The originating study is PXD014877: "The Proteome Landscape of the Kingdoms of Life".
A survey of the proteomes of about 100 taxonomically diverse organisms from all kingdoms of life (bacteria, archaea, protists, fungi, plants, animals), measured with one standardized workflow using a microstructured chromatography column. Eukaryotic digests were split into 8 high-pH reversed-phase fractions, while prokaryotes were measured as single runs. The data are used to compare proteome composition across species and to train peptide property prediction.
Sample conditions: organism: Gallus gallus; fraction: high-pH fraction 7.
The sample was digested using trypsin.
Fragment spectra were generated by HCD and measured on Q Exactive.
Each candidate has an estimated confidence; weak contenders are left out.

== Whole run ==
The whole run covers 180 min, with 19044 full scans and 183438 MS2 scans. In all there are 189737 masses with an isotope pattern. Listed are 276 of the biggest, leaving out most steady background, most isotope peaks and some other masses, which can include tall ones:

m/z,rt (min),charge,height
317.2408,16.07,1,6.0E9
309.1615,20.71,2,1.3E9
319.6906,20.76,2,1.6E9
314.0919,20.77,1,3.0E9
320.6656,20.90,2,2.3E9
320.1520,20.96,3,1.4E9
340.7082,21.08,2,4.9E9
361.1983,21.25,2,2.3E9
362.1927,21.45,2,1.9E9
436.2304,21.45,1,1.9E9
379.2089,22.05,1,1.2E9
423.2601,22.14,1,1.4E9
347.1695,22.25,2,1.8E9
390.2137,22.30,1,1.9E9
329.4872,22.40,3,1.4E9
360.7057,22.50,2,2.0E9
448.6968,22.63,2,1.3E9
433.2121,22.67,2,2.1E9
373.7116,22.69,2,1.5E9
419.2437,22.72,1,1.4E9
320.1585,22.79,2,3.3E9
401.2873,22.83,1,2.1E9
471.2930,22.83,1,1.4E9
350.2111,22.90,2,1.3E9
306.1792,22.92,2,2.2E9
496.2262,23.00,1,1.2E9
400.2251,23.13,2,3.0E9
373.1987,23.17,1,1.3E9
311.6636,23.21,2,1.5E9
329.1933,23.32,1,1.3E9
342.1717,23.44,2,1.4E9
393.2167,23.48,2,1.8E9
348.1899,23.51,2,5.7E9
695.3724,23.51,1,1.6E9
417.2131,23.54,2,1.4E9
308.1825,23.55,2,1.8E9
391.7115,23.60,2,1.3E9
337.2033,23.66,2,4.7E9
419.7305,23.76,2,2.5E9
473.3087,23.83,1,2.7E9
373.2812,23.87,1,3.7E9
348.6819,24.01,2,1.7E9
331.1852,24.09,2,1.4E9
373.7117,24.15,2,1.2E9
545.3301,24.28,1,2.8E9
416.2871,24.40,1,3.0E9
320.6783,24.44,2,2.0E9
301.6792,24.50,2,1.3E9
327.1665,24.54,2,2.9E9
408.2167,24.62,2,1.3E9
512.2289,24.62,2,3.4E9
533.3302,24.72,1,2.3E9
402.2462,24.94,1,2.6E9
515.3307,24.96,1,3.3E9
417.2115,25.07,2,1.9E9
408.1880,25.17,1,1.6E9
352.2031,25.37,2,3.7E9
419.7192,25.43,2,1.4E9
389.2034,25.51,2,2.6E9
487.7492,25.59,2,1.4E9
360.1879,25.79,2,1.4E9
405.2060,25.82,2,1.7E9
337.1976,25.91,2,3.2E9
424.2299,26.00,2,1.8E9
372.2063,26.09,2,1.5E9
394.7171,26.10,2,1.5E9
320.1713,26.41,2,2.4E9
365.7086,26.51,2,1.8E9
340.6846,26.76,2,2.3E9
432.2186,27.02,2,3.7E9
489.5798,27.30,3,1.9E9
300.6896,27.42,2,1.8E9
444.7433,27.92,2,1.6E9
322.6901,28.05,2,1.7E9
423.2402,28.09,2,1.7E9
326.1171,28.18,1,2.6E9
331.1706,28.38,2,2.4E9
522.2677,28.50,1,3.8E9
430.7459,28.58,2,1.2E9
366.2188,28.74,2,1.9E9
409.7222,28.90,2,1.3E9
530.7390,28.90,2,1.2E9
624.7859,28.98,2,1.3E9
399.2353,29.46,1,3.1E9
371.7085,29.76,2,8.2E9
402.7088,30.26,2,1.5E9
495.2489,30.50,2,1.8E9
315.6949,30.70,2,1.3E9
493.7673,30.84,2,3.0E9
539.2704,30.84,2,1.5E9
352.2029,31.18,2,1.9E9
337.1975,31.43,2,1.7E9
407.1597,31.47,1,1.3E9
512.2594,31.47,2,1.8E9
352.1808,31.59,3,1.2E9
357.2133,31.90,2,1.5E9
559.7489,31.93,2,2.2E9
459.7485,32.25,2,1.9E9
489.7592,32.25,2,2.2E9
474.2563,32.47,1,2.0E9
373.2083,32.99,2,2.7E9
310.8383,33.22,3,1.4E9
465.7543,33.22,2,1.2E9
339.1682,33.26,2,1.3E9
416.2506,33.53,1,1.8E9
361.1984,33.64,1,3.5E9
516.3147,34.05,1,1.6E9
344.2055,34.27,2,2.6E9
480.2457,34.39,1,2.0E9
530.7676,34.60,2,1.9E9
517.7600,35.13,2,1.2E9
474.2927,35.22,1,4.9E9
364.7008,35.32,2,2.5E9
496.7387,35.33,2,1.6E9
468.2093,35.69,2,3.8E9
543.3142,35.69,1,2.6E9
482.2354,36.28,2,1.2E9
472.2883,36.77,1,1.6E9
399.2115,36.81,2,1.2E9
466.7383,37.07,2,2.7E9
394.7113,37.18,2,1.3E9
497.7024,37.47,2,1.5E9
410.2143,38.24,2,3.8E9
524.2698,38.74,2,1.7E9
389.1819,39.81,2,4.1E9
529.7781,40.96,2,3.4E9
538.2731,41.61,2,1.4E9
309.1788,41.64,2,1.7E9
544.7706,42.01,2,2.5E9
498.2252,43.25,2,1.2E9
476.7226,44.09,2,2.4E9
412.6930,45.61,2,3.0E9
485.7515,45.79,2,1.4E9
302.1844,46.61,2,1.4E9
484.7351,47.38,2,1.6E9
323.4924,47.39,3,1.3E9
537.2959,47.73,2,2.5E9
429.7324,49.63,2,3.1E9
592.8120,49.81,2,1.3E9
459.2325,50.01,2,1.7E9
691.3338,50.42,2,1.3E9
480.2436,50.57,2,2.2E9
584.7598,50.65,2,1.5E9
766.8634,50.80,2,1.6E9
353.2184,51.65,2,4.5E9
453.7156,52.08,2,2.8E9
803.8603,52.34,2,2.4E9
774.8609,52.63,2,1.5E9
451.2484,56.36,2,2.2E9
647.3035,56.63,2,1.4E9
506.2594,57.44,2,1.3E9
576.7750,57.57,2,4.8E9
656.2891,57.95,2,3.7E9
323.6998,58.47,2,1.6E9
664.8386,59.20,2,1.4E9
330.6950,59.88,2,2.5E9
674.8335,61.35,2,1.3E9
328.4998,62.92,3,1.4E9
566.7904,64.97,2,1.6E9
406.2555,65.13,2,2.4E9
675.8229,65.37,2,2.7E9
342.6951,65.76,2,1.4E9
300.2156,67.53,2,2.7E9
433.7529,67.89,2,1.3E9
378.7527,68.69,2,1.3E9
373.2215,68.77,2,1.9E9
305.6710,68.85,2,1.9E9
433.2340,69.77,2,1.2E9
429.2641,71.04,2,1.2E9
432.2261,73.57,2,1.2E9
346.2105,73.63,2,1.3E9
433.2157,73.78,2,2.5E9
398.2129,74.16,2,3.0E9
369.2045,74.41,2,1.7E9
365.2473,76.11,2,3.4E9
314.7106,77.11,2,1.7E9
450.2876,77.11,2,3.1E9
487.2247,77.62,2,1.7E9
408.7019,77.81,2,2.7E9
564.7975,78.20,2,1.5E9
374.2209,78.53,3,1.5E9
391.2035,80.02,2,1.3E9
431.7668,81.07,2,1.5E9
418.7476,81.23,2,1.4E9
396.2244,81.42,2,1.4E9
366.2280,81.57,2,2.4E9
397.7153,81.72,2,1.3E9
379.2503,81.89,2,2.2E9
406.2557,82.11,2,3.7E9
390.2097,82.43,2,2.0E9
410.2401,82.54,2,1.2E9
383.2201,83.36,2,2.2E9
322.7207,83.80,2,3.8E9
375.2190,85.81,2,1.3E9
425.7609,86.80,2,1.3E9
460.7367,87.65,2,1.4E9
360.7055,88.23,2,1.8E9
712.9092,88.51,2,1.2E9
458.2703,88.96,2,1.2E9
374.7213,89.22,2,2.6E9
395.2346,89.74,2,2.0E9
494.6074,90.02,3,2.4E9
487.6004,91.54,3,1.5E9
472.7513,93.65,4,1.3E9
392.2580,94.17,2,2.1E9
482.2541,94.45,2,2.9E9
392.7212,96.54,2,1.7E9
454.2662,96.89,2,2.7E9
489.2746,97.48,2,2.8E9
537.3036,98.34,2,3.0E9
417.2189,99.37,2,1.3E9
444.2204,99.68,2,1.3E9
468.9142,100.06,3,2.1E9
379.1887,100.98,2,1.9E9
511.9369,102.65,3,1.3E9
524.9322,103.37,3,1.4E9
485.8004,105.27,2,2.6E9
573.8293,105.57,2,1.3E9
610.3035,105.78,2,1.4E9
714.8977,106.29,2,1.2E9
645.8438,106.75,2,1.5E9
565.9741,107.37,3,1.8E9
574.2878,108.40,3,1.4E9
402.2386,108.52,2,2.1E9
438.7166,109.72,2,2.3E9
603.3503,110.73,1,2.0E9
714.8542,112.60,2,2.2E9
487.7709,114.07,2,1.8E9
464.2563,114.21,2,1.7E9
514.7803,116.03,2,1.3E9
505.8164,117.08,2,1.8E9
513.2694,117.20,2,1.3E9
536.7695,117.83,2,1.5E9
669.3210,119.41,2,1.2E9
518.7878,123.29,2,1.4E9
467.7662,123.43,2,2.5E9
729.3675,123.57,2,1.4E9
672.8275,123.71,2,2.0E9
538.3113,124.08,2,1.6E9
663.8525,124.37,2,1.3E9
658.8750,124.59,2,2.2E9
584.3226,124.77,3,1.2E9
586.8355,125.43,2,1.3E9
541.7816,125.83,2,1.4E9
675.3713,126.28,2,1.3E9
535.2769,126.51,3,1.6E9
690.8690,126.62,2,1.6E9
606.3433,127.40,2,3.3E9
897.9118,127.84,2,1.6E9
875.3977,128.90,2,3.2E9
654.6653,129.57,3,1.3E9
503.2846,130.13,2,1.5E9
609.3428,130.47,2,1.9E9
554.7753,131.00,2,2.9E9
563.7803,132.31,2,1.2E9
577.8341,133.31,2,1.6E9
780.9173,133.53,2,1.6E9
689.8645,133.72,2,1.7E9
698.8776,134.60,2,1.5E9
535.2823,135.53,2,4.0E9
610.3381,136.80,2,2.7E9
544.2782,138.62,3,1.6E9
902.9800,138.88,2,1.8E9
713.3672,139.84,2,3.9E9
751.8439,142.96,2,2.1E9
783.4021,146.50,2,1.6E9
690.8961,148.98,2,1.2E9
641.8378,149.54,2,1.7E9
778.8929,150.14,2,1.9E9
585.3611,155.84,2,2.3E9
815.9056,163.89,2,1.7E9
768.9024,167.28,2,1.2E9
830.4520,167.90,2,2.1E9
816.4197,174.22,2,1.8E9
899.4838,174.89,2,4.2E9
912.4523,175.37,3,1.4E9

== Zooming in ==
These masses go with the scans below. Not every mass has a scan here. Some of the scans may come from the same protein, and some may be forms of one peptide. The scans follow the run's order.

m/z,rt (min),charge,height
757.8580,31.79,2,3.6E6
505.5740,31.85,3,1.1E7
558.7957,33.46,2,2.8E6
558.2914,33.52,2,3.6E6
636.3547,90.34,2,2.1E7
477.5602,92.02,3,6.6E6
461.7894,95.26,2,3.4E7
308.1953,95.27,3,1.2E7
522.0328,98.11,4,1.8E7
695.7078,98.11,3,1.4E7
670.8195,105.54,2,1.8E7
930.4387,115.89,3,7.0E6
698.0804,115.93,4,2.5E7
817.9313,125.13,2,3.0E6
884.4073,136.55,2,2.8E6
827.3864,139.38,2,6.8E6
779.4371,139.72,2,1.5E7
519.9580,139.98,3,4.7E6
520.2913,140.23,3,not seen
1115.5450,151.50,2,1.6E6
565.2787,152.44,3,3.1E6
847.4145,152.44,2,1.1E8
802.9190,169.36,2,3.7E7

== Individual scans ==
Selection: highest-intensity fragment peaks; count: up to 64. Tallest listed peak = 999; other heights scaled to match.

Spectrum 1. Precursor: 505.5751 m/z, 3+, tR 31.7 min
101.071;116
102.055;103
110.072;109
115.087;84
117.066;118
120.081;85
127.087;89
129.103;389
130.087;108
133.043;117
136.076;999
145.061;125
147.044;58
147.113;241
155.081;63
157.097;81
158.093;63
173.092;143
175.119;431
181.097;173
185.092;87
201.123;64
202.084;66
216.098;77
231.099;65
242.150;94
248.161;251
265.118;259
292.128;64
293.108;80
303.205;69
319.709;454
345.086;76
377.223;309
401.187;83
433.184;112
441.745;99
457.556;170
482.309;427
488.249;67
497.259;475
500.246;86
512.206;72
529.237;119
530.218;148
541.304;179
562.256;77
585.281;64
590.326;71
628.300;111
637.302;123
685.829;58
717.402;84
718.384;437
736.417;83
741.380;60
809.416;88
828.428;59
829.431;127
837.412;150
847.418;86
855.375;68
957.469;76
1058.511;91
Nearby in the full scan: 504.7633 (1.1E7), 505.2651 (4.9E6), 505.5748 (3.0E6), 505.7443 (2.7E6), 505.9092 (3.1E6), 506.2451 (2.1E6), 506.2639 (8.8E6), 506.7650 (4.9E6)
Annotation: [(147.11, "y1"), (248.16, "y2"), (500.25, "y4"), (628.30, "y5"), (741.38, "y6"), (957.47, "y8"), (1058.51, "y9"), (637.30, "y11++"), (685.83, "y12++"), (457.56, "y12+++"), (145.06, "b2"), (129.10, "y1-H2O"), (130.09, "y1-NH3"), (173.09, "y3-H2O++"), (585.28, "y10-NH3++"), (117.07, "a2"), (101.07, "immonium Q"), (102.06, "immonium E"), (110.07, "immonium H")]
Peptide: SGPSQTSELQHDTK (0.99)

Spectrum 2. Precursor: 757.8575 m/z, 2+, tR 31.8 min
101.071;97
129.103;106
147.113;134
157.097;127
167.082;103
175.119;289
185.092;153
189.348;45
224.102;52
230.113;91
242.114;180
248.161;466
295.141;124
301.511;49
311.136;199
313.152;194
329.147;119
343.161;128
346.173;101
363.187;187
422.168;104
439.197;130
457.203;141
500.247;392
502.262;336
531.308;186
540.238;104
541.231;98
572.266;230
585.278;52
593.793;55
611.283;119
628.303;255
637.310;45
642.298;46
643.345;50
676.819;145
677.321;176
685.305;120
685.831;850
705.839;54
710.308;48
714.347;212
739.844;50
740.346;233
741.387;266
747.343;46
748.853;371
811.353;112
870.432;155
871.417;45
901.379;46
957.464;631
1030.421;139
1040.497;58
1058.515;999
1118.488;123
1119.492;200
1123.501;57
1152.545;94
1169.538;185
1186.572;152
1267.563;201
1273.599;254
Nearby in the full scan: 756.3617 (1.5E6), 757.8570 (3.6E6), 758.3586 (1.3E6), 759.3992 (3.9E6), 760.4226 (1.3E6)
The same neutral mass as scan 1, at another charge and at about the same time. Shared peaks include scan 1's y2, y4, y5, y6, y8, y9, y11++ and y12++.
Annotation: [(147.11, "y1"), (248.16, "y2"), (363.19, "y3"), (500.25, "y4"), (628.30, "y5"), (741.39, "y6"), (870.43, "y7"), (957.46, "y8"), (1058.52, "y9"), (1186.57, "y10"), (593.79, "y10++"), (1273.60, "y11"), (637.31, "y11++"), (685.83, "y12++"), (714.35, "y13++"), (242.11, "b3"), (329.15, "b4"), (457.20, "b5"), (1152.55, "b11"), (1267.56, "b12"), (129.10, "y1-H2O"), (611.28, "y5-NH3"), (1040.50, "y9-H2O"), (1169.54, "y10-NH3"), (585.28, "y10-NH3++"), (676.82, "y12-H2O++"), (677.32, "y12-NH3++"), (705.84, "y13-NH3++"), (224.10, "b3-H2O"), (311.14, "b4-H2O"), (439.20, "b5-H2O"), (540.24, "b6-H2O"), (541.23, "b6-NH3"), (748.85, "precursor-H2O++"), (157.10, "internal PS-CO"), (167.08, "internal PS-H2O"), (185.09, "internal PS"), (230.11, "internal QT"), (295.14, "internal PSQ-H2O"), (313.15, "internal PSQ"), (101.07, "immonium Q")]
Peptide: SGPSQTSELQHDTK (0.99)

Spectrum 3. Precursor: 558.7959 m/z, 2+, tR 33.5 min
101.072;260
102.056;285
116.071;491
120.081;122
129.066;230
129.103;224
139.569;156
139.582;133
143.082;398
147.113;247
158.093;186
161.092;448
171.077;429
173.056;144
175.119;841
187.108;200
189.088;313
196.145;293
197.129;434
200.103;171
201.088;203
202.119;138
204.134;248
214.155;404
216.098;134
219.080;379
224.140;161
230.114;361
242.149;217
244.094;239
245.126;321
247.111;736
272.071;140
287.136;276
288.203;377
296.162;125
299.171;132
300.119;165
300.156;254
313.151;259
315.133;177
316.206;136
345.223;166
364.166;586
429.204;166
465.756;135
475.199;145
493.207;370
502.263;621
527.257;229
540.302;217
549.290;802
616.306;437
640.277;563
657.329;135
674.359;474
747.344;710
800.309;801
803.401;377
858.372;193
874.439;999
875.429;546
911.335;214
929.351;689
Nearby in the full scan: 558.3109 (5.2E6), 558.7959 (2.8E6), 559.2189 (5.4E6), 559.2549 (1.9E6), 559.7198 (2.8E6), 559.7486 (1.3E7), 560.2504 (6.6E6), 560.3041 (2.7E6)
Annotation: [(175.12, "y1"), (345.22, "y3"), (674.36, "y6"), (803.40, "y7"), (874.44, "y8"), (242.15, "b2"), (158.09, "y1-NH3"), (657.33, "y6-NH3"), (224.14, "b2-H2O"), (296.16, "b3-NH3"), (101.07, "a1"), (214.16, "a2"), (549.29, "precursor-H2O++"), (287.14, "internal SQA"), (299.17, "internal QAV"), (102.06, "immonium E")]
Peptide: QLAENSQAVR isolated at M+1 (0.99)

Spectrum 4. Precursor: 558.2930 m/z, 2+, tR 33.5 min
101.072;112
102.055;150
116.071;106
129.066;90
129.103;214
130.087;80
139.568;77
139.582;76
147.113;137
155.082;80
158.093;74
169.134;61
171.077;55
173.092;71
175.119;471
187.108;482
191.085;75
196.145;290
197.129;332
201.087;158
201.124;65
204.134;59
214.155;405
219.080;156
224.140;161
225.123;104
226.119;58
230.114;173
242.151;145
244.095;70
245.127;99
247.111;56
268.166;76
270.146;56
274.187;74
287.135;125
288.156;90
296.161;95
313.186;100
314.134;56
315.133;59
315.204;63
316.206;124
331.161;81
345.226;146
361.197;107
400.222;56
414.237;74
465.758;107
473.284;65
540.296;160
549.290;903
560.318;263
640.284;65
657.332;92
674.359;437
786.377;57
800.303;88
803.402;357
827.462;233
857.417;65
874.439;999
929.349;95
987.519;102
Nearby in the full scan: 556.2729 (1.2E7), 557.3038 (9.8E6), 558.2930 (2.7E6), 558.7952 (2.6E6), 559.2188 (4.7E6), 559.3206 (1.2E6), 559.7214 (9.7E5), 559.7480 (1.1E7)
Annotation: [(175.12, "y1"), (274.19, "y2"), (345.23, "y3"), (473.28, "y4"), (560.32, "y5"), (674.36, "y6"), (803.40, "y7"), (874.44, "y8"), (987.52, "y9"), (242.15, "b2"), (313.19, "b3"), (158.09, "y1-NH3"), (657.33, "y6-NH3"), (786.38, "y7-NH3"), (857.42, "y8-NH3"), (224.14, "b2-H2O"), (225.12, "b2-NH3"), (296.16, "b3-NH3"), (101.07, "a1"), (214.16, "a2"), (549.29, "precursor-H2O++"), (173.09, "internal AE-CO"), (201.09, "internal AE"), (244.10, "internal EN"), (287.14, "internal SQA"), (315.13, "internal AEN"), (102.06, "immonium E")]
Peptide: QLAENSQAVR (0.99)

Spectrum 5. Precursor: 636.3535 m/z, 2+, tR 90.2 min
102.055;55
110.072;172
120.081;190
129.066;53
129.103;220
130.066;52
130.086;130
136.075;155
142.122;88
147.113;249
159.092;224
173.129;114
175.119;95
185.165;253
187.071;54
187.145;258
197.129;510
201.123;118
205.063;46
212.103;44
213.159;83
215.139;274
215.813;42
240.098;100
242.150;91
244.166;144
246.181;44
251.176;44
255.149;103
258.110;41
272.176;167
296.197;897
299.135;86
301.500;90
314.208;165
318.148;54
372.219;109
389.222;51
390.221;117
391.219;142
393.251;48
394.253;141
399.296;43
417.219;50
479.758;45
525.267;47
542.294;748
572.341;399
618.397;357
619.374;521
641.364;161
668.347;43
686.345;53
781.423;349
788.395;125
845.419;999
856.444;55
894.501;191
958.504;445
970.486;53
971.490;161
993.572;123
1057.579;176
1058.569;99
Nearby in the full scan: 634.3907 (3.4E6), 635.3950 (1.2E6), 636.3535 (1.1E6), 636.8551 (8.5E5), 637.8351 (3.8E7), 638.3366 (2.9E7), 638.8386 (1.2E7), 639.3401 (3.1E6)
Annotation: [(147.11, "y1"), (244.17, "y2"), (542.29, "y5"), (641.36, "y6"), (788.40, "y7"), (845.42, "y8"), (958.50, "y9"), (479.76, "y9++"), (1057.58, "y10"), (215.14, "b2"), (314.21, "b3"), (129.10, "y1-H2O"), (130.09, "y1-NH3"), (525.27, "y5-NH3"), (781.42, "y8-CH4SO"), (894.50, "y9-CH4SO"), (993.57, "y10-CH4SO"), (197.13, "b2-H2O"), (296.20, "b3-H2O"), (187.15, "a2"), (173.13, "internal TV-CO"), (185.17, "internal VI-CO"), (201.12, "internal TV"), (205.06, "internal GM[Oxidation]"), (212.10, "internal NP"), (213.16, "internal VI"), (299.14, "internal PSN"), (318.15, "internal IGM[Oxidation]"), (417.22, "internal VIGM[Oxidation]")]
Peptide: ITVIGM[Oxidation]VPSNPK (0.99)

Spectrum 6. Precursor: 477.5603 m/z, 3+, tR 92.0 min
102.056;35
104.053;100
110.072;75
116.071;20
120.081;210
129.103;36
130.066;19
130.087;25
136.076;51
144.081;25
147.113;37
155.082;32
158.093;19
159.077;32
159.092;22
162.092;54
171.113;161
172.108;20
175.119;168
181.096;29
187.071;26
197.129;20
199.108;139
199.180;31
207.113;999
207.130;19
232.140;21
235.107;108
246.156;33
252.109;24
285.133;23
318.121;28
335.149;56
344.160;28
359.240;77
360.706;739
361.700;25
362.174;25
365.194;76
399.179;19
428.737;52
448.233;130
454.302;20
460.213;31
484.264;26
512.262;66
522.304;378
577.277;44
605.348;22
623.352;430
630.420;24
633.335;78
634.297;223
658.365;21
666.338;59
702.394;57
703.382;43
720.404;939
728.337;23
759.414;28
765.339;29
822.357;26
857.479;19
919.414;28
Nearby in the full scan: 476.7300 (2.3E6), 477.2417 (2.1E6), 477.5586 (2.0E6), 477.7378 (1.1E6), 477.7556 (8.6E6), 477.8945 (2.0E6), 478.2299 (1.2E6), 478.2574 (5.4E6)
Annotation: [(175.12, "y1"), (335.15, "y2"), (448.23, "y3"), (577.28, "y4"), (634.30, "y5"), (765.34, "y6"), (822.36, "y7"), (919.41, "y8"), (460.21, "y8++"), (365.19, "b3"), (512.26, "b4"), (666.34, "b6"), (158.09, "y1-NH3"), (318.12, "y2-NH3"), (484.26, "a4"), (399.18, "internal NHF"), (102.06, "immonium E"), (104.05, "immonium M"), (110.07, "immonium H"), (120.08, "immonium F")]
Peptide: INHFPGMGEIC[Carbamidomethyl]R (0.99)

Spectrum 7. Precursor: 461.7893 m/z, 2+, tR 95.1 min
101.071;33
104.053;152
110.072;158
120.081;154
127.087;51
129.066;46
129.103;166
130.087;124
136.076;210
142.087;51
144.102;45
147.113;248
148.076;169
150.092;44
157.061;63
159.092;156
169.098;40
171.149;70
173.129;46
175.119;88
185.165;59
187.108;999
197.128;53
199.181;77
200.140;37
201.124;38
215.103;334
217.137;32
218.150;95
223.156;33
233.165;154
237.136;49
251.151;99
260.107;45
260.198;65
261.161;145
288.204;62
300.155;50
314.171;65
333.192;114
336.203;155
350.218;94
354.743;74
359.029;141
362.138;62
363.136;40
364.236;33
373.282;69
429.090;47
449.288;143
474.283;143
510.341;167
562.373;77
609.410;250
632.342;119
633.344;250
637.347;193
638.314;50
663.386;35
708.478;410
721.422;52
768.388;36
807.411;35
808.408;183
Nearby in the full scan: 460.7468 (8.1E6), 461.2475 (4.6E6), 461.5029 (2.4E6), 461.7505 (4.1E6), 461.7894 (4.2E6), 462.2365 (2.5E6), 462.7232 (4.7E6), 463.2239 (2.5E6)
Annotation: [(147.11, "y1"), (260.20, "y2"), (373.28, "y3"), (510.34, "y4"), (609.41, "y5"), (708.48, "y6"), (354.74, "y6++"), (215.10, "b2"), (314.17, "b3"), (663.39, "b6"), (129.10, "y1-H2O"), (130.09, "y1-NH3"), (187.11, "a2"), (336.20, "internal VVH"), (350.22, "internal VHL"), (364.24, "internal HLL"), (449.29, "internal VVHL"), (110.07, "immonium H")]
Peptide: DVVVHLLK (0.99)

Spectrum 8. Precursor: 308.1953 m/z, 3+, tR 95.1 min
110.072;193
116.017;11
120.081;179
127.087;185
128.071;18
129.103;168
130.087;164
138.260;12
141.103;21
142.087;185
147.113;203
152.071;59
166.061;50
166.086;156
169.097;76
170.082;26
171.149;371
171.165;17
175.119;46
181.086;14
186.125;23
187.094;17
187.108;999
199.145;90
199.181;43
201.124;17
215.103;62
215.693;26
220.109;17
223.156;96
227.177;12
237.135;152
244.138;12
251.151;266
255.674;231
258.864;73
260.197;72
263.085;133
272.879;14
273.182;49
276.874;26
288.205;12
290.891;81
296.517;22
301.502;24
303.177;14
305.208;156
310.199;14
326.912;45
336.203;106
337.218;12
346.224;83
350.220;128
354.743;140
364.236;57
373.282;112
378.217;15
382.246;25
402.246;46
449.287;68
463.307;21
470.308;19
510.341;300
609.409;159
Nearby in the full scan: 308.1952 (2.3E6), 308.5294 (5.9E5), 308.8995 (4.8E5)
Same neutral mass as scan 7, at another charge and at about the same time. Recurring here: that scan's b2, y1, y2, y3, y4, y5 and y6++.
Annotation: [(147.11, "y1"), (260.20, "y2"), (373.28, "y3"), (510.34, "y4"), (255.67, "y4++"), (609.41, "y5"), (305.21, "y5++"), (354.74, "y6++"), (215.10, "b2"), (129.10, "y1-H2O"), (130.09, "y1-NH3"), (187.11, "a2"), (171.15, "internal VV-CO"), (199.15, "internal VV"), (199.18, "internal LL-CO"), (223.16, "internal HL-CO"), (227.18, "internal LL"), (237.14, "internal VH"), (251.15, "internal HL"), (336.20, "internal VVH"), (350.22, "internal VHL"), (364.24, "internal HLL"), (449.29, "internal VVHL"), (463.31, "internal VHLL"), (110.07, "immonium H")]
Peptide: DVVVHLLK (0.99)

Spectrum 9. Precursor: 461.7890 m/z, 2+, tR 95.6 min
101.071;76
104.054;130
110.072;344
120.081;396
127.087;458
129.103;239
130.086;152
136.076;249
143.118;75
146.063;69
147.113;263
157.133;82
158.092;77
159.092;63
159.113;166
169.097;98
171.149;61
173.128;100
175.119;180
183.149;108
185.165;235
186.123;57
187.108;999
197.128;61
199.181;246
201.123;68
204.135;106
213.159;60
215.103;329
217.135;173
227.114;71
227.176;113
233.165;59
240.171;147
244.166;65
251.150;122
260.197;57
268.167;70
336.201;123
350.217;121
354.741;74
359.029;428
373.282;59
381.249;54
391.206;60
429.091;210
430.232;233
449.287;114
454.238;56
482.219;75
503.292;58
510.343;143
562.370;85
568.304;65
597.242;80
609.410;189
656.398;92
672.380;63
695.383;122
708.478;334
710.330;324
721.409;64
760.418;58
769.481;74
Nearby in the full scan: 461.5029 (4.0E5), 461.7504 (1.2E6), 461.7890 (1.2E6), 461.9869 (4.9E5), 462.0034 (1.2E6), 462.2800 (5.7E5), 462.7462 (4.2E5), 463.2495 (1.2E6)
The same precursor as scan 7. The peaks in common include scan 7's b2, y1, y2, y3, y4, y5, y6 and y6++.
Annotation: [(147.11, "y1"), (260.20, "y2"), (373.28, "y3"), (510.34, "y4"), (609.41, "y5"), (708.48, "y6"), (354.74, "y6++"), (215.10, "b2"), (129.10, "y1-H2O"), (130.09, "y1-NH3"), (187.11, "a2"), (336.20, "internal VVH"), (350.22, "internal VHL"), (449.29, "internal VVHL"), (110.07, "immonium H")]
Peptide: DVVVHLLK (0.99)

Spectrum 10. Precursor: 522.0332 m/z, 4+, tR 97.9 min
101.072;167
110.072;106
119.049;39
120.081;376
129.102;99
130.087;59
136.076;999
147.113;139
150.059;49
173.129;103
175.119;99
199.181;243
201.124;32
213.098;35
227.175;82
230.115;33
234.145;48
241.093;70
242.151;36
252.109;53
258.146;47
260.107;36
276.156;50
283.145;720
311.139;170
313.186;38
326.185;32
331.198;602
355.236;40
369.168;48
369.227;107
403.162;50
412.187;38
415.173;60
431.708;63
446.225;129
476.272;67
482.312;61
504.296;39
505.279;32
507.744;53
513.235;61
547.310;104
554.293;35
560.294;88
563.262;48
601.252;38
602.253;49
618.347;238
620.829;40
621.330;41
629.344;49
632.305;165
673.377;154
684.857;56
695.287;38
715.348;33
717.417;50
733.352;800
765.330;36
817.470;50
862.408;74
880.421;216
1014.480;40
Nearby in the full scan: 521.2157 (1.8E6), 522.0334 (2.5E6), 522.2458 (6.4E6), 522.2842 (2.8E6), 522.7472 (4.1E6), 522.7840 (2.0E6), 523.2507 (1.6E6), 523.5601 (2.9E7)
Annotation: [(147.11, "y1"), (276.16, "y2"), (476.27, "y4"), (547.31, "y5"), (618.35, "y6"), (717.42, "y7"), (227.18, "b2"), (355.24, "b3"), (620.83, "b11++"), (684.86, "b12++"), (129.10, "y1-H2O"), (130.09, "y1-NH3"), (258.15, "y2-H2O"), (199.18, "a2"), (101.07, "immonium Q"), (110.07, "immonium H"), (621.33, "b11++ M+1")]
Peptide: LIQPDHAHISQQVAASLEK (0.99)

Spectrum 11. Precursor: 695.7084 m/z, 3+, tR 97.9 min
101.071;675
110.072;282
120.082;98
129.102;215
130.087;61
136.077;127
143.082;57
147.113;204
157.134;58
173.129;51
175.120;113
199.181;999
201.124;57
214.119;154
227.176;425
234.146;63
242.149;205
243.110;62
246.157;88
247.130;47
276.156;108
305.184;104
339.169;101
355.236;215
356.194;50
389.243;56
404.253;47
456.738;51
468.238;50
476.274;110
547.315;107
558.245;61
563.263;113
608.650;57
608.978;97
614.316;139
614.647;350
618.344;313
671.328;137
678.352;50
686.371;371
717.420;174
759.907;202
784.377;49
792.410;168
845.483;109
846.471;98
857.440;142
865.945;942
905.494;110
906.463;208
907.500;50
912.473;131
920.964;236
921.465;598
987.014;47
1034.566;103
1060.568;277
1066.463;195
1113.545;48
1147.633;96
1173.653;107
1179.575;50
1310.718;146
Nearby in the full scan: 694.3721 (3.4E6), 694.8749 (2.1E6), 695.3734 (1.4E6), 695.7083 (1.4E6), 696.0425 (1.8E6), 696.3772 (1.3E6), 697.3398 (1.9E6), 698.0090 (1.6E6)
The same neutral mass as scan 10, in a different charge state and at about the same time. Recurring here: that scan's b2, b3, y1, y2, y4, y5, y6 and y7.
Annotation: [(147.11, "y1"), (276.16, "y2"), (389.24, "y3"), (476.27, "y4"), (547.32, "y5"), (618.34, "y6"), (717.42, "y7"), (845.48, "y8"), (1060.57, "y10"), (1173.65, "y11"), (1310.72, "y12"), (759.91, "y14++"), (865.95, "y16++"), (227.18, "b2"), (355.24, "b3"), (912.47, "b8"), (456.74, "b8++"), (905.49, "b17++"), (129.10, "y1-H2O"), (130.09, "y1-NH3"), (857.44, "y16-NH3++"), (920.96, "y17-H2O++"), (921.47, "y17-NH3++"), (686.37, "b6-H2O"), (199.18, "a2"), (143.08, "internal AA"), (173.13, "internal IS-CO"), (201.12, "internal IS"), (242.15, "internal IQ"), (356.19, "internal QQV"), (558.25, "internal PDHAH"), (671.33, "internal PDHAHI"), (101.07, "immonium Q"), (110.07, "immonium H")]
Peptide: LIQPDHAHISQQVAASLEK (0.99)

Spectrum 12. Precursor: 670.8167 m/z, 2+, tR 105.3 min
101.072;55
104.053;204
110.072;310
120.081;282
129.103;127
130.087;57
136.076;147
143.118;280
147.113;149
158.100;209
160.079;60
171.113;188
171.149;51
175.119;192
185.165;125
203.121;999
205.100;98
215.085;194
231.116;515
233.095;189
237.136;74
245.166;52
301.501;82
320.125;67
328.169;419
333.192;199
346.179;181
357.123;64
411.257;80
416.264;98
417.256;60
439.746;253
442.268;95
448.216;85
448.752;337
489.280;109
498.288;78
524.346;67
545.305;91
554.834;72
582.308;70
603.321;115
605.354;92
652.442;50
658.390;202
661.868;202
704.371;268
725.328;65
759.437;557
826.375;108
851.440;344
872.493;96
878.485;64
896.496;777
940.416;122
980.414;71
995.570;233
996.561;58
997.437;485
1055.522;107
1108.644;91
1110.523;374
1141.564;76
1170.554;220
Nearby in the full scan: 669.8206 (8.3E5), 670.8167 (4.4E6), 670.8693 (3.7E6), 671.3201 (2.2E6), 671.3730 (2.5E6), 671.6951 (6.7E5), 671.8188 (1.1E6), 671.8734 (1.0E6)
Annotation: [(147.11, "y1"), (333.19, "y2"), (448.22, "y3"), (725.33, "y5"), (826.38, "y6"), (940.42, "y7"), (997.44, "y8"), (1110.52, "y9"), (231.12, "b2"), (129.10, "y1-H2O"), (130.09, "y1-NH3"), (980.41, "y8-NH3"), (203.12, "a2"), (104.05, "immonium M"), (136.08, "immonium Y")]
Peptide: MVIGNTNYDWK (0.99)

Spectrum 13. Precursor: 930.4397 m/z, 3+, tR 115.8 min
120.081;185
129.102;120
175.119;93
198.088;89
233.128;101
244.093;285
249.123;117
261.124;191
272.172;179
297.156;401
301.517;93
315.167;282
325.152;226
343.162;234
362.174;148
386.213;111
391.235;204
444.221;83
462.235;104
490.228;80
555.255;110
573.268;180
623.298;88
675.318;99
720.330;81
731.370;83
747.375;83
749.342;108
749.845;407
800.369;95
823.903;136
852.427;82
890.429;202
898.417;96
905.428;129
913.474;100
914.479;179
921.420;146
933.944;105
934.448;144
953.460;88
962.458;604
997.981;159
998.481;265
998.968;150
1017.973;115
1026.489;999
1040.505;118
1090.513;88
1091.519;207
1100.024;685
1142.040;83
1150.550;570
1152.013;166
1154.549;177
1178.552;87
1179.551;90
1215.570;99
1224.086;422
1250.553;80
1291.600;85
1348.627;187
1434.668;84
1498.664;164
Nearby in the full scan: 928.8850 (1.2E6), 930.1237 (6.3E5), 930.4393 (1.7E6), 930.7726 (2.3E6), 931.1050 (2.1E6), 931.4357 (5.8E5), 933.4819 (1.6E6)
Annotation: [(175.12, "y1"), (272.17, "y2"), (386.21, "y3"), (852.43, "y7"), (1040.51, "y9"), (1154.55, "y10"), (1291.60, "y11"), (1348.63, "y12"), (731.37, "y13++"), (823.90, "y15++"), (905.43, "y16++"), (933.94, "y17++"), (962.46, "y18++"), (997.98, "y19++"), (1026.49, "y20++"), (1100.02, "y21++"), (1150.55, "y22++"), (1224.09, "y23++"), (244.09, "b3"), (343.16, "b4"), (490.23, "b5"), (747.38, "y6-H2O"), (953.46, "y18-H2O++"), (1017.97, "y20-NH3++"), (1091.52, "y21-NH3++"), (1142.04, "y22-NH3++"), (1215.57, "y23-NH3++"), (325.15, "b4-H2O"), (573.27, "b6-H2O"), (720.33, "b7-H2O"), (1250.55, "b25-H2O++"), (315.17, "a4"), (462.24, "a5"), (249.12, "internal FT"), (120.08, "immonium F"), (934.45, "y17++ M+1"), (998.48, "y19++ M+1")]
Peptide: EGGVFTFGAGGYGQLGHNSTSHEINPR (0.99)

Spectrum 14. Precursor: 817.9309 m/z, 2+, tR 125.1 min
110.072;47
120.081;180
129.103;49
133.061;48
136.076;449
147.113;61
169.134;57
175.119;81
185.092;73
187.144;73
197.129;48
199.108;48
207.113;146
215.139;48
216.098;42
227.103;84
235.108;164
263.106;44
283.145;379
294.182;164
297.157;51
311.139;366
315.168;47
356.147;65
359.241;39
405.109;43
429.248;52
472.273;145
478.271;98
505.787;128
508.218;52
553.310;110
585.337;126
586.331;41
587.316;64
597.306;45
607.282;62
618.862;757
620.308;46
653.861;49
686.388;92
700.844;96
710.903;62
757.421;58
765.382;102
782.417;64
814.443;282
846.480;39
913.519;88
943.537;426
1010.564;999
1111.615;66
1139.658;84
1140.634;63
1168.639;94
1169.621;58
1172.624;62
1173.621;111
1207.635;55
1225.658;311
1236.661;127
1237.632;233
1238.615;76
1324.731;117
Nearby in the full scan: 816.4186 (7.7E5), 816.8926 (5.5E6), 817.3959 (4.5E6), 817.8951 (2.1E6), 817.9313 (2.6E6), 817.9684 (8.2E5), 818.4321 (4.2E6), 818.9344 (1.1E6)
Annotation: [(175.12, "y1"), (359.24, "y3"), (585.34, "y5"), (686.39, "y6"), (757.42, "y7"), (814.44, "y8"), (913.52, "y9"), (1010.56, "y10"), (505.79, "y10++"), (1111.62, "y11"), (1168.64, "y12"), (1225.66, "y13"), (1324.73, "y14"), (311.14, "b2"), (1207.64, "y13-H2O"), (653.86, "y14-H2O++"), (607.28, "b6-H2O"), (283.15, "a2"), (169.13, "internal PV-CO"), (197.13, "internal PV"), (199.11, "internal TP"), (216.10, "internal GGT"), (227.10, "internal PE"), (315.17, "internal VGGT"), (120.08, "immonium F"), (136.08, "immonium Y")]
Peptide: FYVGGTPVGATPEALR (0.99)

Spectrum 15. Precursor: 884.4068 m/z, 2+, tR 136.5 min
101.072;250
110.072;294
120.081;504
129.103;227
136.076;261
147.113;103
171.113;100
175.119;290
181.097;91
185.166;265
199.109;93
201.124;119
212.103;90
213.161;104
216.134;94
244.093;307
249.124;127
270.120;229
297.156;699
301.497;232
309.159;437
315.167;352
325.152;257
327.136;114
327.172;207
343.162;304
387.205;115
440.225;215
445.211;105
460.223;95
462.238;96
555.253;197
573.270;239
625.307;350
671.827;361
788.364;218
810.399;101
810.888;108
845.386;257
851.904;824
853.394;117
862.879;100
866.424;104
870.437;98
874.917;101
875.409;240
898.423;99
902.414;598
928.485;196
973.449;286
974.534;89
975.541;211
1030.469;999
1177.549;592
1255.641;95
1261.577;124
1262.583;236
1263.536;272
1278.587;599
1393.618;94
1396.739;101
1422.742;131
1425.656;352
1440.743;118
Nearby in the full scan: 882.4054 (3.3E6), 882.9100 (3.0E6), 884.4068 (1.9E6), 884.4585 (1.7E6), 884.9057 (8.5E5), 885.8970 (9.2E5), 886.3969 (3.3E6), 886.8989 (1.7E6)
Annotation: [(270.12, "y2"), (440.23, "y4"), (625.31, "y6"), (788.36, "y7"), (845.39, "y8"), (902.41, "y9"), (973.45, "y10"), (1030.47, "y11"), (1177.55, "y12"), (1278.59, "y13"), (1425.66, "y14"), (244.09, "b3"), (343.16, "b4"), (810.89, "y17-H2O++"), (325.15, "b4-H2O"), (573.27, "b6-H2O"), (315.17, "a4"), (875.41, "precursor-H2O++"), (171.11, "internal LG"), (249.12, "internal FT"), (462.24, "internal YGQL"), (101.07, "immonium Q"), (110.07, "immonium H"), (120.08, "immonium F"), (136.08, "immonium Y")]
Peptide: EGGVFTFGAGGYGQLGHN (0.99)

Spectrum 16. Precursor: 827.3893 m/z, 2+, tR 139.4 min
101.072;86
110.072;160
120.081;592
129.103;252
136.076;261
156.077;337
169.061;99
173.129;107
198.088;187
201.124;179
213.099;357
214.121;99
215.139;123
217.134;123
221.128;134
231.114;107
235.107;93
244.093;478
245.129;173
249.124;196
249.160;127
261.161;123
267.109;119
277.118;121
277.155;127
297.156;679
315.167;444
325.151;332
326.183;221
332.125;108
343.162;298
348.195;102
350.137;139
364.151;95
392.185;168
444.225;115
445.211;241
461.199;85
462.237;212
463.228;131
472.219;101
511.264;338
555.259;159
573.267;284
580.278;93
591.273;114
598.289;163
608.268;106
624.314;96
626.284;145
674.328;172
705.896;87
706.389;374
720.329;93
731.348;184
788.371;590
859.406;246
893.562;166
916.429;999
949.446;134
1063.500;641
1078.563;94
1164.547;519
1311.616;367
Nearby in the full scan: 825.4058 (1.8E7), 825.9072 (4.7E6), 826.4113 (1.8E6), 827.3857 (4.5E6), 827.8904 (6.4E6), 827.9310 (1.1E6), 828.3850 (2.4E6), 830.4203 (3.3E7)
Compared with scan 15, the neutral mass is about 114.03 Da lighter. The peaks in common include that scan's b3 and b4. Shifted by that mass: that scan's y4 to 326.18 (y3 here), y6 to 511.26 (y5 here), y7 to 674.33 (y6 here), y8 to 731.35 (y7 here), y9 to 788.37 (y8 here).
Annotation: [(156.08, "y1"), (213.10, "y2"), (326.18, "y3"), (511.26, "y5"), (674.33, "y6"), (731.35, "y7"), (788.37, "y8"), (859.41, "y9"), (916.43, "y10"), (1063.50, "y11"), (1164.55, "y12"), (1311.62, "y13"), (244.09, "b3"), (343.16, "b4"), (591.27, "b6"), (169.06, "b2-H2O"), (325.15, "b4-H2O"), (472.22, "b5-H2O"), (573.27, "b6-H2O"), (315.17, "a4"), (214.12, "internal GGV"), (221.13, "internal FT-CO"), (231.11, "internal FT-H2O"), (249.12, "internal FT"), (348.20, "internal VFT"), (462.24, "internal YGQL"), (101.07, "immonium Q"), (110.07, "immonium H"), (120.08, "immonium F"), (136.08, "immonium Y")]
Peptide: EGGVFTFGAGGYGQLGH (0.99)

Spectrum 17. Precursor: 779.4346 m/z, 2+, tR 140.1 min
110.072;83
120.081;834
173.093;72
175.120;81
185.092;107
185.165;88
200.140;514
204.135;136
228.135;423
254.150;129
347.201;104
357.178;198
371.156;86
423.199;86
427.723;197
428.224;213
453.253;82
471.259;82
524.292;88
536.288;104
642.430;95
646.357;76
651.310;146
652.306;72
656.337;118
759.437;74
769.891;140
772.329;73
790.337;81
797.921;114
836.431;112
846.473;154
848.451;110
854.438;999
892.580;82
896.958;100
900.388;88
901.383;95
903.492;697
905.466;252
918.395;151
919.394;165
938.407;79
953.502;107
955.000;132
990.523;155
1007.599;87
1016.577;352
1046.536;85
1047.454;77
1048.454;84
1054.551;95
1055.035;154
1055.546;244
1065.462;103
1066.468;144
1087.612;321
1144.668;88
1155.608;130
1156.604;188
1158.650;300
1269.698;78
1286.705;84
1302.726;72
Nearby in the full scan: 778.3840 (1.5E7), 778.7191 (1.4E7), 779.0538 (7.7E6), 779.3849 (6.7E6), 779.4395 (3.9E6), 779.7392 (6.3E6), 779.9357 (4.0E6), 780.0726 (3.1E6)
Annotation: [(175.12, "y1"), (347.20, "y3"), (646.36, "y6"), (759.44, "y7"), (846.47, "y8"), (903.49, "y9"), (1016.58, "y10"), (1087.61, "y11"), (1158.65, "y12"), (1286.71, "y13"), (173.09, "b2"), (471.26, "b5"), (1269.70, "y13-NH3"), (254.15, "b3-H2O"), (453.25, "b5-H2O"), (524.29, "b6-H2O")]
Peptide: ATVQAAIGSLALDTAR (0.99)

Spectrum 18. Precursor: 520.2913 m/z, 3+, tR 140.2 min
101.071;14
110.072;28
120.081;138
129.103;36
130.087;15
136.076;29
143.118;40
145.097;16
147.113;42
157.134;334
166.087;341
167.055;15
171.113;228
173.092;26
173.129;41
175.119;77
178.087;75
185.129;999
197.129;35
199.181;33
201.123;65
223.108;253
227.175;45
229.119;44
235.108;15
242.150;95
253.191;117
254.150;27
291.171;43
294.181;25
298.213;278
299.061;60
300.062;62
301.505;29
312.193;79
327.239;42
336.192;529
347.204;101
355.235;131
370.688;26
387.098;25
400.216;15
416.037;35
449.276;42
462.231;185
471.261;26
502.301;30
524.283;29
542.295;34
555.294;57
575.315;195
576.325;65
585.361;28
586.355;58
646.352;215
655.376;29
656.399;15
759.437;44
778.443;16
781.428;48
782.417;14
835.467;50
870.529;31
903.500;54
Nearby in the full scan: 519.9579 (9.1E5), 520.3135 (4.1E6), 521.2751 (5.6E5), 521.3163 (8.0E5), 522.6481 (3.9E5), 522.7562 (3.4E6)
Annotation: [(175.12, "y1"), (347.20, "y3"), (462.23, "y4"), (575.32, "y5"), (646.35, "y6"), (759.44, "y7"), (173.09, "b2"), (400.22, "b4"), (471.26, "b5"), (542.30, "b6"), (655.38, "b7"), (223.11, "y4-NH3++"), (254.15, "b3-H2O"), (524.28, "b6-H2O"), (781.43, "b9-H2O"), (145.10, "a2"), (242.15, "internal AIG"), (298.21, "internal LAL"), (101.07, "immonium Q")]
Peptide: ATVQAAIGSLALDTAR isolated at M+1 (0.99)

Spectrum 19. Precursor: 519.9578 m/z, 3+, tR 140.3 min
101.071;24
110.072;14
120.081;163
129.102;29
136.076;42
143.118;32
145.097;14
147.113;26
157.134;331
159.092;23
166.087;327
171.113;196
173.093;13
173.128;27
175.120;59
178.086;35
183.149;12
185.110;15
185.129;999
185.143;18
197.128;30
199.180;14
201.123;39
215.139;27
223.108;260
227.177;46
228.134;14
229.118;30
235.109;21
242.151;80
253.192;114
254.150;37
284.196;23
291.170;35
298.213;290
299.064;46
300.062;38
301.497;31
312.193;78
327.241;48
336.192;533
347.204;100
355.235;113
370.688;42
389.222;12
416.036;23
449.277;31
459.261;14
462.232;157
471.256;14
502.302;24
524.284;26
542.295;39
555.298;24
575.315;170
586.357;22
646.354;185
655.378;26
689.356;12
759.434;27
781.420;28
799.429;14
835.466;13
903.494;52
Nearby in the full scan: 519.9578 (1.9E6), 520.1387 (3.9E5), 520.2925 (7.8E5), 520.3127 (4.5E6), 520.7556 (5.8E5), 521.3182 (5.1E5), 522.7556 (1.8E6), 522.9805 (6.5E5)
Same neutral mass as scan 17, in a different charge state and at about the same time. The peaks in common include that scan's b2, b5, y1, y3, y6, y7 and y9.
Annotation: [(175.12, "y1"), (347.20, "y3"), (462.23, "y4"), (575.32, "y5"), (646.35, "y6"), (759.43, "y7"), (903.49, "y9"), (173.09, "b2"), (471.26, "b5"), (542.30, "b6"), (655.38, "b7"), (799.43, "b9"), (223.11, "y4-NH3++"), (254.15, "b3-H2O"), (524.28, "b6-H2O"), (781.42, "b9-H2O"), (145.10, "a2"), (242.15, "internal AIG"), (298.21, "internal LAL"), (101.07, "immonium Q")]
Peptide: ATVQAAIGSLALDTAR (0.99)

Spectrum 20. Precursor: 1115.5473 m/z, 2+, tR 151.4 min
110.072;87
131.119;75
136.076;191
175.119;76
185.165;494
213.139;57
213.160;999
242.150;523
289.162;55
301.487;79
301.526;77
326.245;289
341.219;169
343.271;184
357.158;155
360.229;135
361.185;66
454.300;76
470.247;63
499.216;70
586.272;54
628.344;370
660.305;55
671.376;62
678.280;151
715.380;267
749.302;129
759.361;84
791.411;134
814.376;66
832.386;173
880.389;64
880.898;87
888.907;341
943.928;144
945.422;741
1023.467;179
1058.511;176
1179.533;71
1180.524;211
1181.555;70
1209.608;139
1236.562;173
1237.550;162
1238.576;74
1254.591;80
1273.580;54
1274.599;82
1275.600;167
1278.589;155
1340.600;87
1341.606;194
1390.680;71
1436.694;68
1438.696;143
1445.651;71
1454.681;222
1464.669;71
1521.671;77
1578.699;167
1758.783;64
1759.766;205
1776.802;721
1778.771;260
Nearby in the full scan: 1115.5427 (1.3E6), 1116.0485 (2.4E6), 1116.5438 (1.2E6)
Annotation: [(749.30, "y6"), (945.42, "y8"), (1058.51, "y9"), (1278.59, "y11"), (1464.67, "y13"), (1521.67, "y14"), (1578.70, "y15"), (1776.80, "y17"), (888.91, "y17++"), (213.16, "b2"), (326.25, "b3"), (454.30, "b4"), (1758.78, "y17-H2O"), (1759.77, "y17-NH3"), (880.39, "y17-NH3++"), (943.93, "y18-H2O++"), (185.17, "a2"), (242.15, "internal IQ"), (341.22, "internal VIQ"), (499.22, "internal PTGGGE"), (110.07, "immonium H"), (136.08, "immonium Y"), (880.90, "y17-NH3++ M+1")]
Peptide: LVIQPTGGGEGYLPVAHTC[Carbamidomethyl]FN (0.99)

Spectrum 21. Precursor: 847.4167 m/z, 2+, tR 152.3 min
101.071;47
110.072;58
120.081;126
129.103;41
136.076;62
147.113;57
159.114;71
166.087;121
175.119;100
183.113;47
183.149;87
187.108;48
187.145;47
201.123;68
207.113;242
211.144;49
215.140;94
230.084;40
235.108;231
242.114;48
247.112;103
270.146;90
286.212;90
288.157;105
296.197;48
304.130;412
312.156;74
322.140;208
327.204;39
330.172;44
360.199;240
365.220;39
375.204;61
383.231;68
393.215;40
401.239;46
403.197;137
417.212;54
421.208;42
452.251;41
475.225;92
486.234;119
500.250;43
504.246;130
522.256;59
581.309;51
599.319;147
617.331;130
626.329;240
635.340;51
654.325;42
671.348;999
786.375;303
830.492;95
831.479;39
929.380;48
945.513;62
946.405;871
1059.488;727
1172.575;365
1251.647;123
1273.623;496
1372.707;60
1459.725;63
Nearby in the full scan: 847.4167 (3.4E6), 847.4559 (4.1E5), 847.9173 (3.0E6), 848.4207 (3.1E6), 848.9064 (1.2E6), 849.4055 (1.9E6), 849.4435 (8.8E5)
Annotation: [(175.12, "y1"), (360.20, "y3"), (475.23, "y4"), (671.35, "y6"), (786.38, "y7"), (946.41, "y8"), (1059.49, "y9"), (1172.58, "y10"), (1273.62, "y11"), (1459.73, "y13"), (235.11, "b2"), (322.14, "b3"), (421.21, "b4"), (522.26, "b5"), (635.34, "b6"), (654.33, "y6-NH3"), (929.38, "y8-NH3"), (304.13, "b3-H2O"), (403.20, "b4-H2O"), (504.25, "b5-H2O"), (617.33, "b6-H2O"), (207.11, "a2"), (393.22, "a4"), (159.11, "internal SV-CO"), (183.11, "internal VT-H2O"), (187.11, "internal SV"), (187.15, "internal TL-CO"), (201.12, "internal VT"), (215.14, "internal TL"), (270.15, "internal SVT-H2O"), (288.16, "internal SVT"), (312.16, "internal DPV"), (401.24, "internal SVTL"), (120.08, "immonium F")]
Peptide: SFSVTLLC[Carbamidomethyl]DPVDANR (0.99)

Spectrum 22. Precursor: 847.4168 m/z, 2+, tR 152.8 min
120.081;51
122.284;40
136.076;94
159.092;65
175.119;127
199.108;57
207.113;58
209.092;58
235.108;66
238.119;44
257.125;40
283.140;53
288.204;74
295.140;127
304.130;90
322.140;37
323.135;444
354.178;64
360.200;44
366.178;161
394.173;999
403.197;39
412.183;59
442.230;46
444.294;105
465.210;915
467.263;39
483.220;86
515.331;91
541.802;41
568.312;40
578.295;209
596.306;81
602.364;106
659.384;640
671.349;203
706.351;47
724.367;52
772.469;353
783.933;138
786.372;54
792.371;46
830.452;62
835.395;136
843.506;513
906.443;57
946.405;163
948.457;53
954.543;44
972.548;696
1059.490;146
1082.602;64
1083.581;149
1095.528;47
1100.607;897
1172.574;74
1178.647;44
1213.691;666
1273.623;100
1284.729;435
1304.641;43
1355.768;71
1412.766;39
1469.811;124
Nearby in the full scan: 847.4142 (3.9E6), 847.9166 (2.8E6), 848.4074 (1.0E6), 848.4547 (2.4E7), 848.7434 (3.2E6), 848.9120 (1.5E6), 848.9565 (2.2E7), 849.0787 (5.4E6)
The same precursor as scan 21. Recurring here: scan 21's y1, y3, y6, y7, y8, y9, y10 and y11.
Annotation: [(175.12, "y1"), (360.20, "y3"), (671.35, "y6"), (786.37, "y7"), (946.41, "y8"), (1059.49, "y9"), (1172.57, "y10"), (1273.62, "y11"), (235.11, "b2"), (322.14, "b3"), (304.13, "b3-H2O"), (403.20, "b4-H2O"), (207.11, "a2"), (120.08, "immonium F")]
Peptide: SFSVTLLC[Carbamidomethyl]DPVDANR (0.90)

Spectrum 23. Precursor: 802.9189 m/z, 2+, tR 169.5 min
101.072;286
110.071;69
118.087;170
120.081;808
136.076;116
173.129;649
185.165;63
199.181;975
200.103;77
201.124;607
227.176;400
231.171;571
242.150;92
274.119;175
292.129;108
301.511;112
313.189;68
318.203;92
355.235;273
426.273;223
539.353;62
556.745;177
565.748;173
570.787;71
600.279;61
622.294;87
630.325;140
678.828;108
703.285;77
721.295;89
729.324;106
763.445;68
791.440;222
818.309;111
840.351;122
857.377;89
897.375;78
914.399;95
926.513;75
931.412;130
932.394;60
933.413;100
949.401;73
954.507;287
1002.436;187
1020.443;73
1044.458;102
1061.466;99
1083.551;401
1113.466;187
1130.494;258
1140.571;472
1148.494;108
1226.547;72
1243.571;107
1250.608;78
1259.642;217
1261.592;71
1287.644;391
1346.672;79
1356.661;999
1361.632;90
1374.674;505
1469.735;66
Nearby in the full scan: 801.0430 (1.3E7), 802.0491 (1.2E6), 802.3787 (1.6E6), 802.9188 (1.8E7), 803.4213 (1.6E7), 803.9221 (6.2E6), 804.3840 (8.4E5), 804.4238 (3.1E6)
Annotation: [(118.09, "y1"), (231.17, "y2"), (318.20, "y3"), (1250.61, "y11"), (227.18, "b2"), (355.24, "b3"), (426.27, "b4"), (539.35, "b5"), (791.44, "b7"), (954.51, "b8"), (1083.55, "b9"), (1140.57, "b10"), (570.79, "b10++"), (1287.64, "b11"), (1374.67, "b12"), (1361.63, "y12-NH3"), (1356.66, "b12-H2O"), (678.83, "b12-H2O++"), (1469.74, "b13-H2O"), (199.18, "a2"), (763.45, "a7"), (926.51, "a8"), (1259.64, "a11"), (1346.67, "a12"), (173.13, "internal SL-CO"), (200.10, "internal QA"), (201.12, "internal SL"), (242.15, "internal IQ"), (274.12, "internal GFS-H2O"), (292.13, "internal GFS"), (313.19, "internal IQA"), (101.07, "immonium Q"), (110.07, "immonium H"), (120.08, "immonium F"), (136.08, "immonium Y")]
Peptide: LIQAIDHYEGFSLV (0.99)

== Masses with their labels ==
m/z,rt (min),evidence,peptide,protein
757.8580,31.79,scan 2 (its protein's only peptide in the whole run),SGPSQTSELQHDTK,BCL2L14 (rests on one peptide)
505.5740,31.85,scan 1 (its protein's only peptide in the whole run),SGPSQTSELQHDTK,BCL2L14 (rests on one peptide)
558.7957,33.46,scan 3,QLAENSQAVR isolated at M+1,TRIM35
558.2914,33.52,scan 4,QLAENSQAVR,TRIM35
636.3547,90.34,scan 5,ITVIGM[Oxidation]VPSNPK,LGALSL2
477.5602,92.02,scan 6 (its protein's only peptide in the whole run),INHFPGMGEIC[Carbamidomethyl]R,TTLL7 (rests on one peptide)
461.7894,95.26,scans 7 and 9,DVVVHLLK,HERC4
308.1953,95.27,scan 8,DVVVHLLK,HERC4
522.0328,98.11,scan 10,LIQPDHAHISQQVAASLEK,HERC4
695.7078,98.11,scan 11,LIQPDHAHISQQVAASLEK,HERC4
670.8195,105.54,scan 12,MVIGNTNYDWK,HERC4
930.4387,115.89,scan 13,EGGVFTFGAGGYGQLGHNSTSHEINPR,HERC4
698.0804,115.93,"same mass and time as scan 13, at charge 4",EGGVFTFGAGGYGQLGHNSTSHEINPR,HERC4
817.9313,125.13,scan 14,FYVGGTPVGATPEALR,TRIM35
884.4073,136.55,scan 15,EGGVFTFGAGGYGQLGHN,HERC4
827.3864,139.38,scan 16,EGGVFTFGAGGYGQLGH,HERC4
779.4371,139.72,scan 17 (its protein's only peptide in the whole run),ATVQAAIGSLALDTAR,SLC9B2 (rests on one peptide)
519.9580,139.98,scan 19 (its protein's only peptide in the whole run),ATVQAAIGSLALDTAR,SLC9B2 (rests on one peptide)
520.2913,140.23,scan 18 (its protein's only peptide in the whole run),ATVQAAIGSLALDTAR isolated at M+1,SLC9B2 (rests on one peptide)
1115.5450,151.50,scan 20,LVIQPTGGGEGYLPVAHTC[Carbamidomethyl]FN,HERC4
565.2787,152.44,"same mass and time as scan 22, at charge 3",SFSVTLLC[Carbamidomethyl]DPVDANR,LGALSL2
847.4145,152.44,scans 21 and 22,SFSVTLLC[Carbamidomethyl]DPVDANR,LGALSL2
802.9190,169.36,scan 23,LIQAIDHYEGFSLV,HERC4

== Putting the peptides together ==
- Scans 3, 4 and 14: 2 peptides of Tripartite motif containing 35 (TRIM35, A0A8V0Y9E9). These scans cover residues 273-282 and 508-523 of its 537 residues.
- Scans 5, 21 and 22: 2 peptides of Galectin (LGALSL2, A0A8V0ZBZ0). These scans cover residues 177-203 of its 294 residues.
- Scans 7, 8, 9, 10, 11, 12, 13, 15, 16, 20 and 23: 8 peptides of HECT-type E3 ubiquitin transferase (HERC4, A0A8V0ZSA3). These scans cover residues 260-286, 470-488, 565-572, 939-949, 1006-1026 and 1043-1056 of its 1056 residues.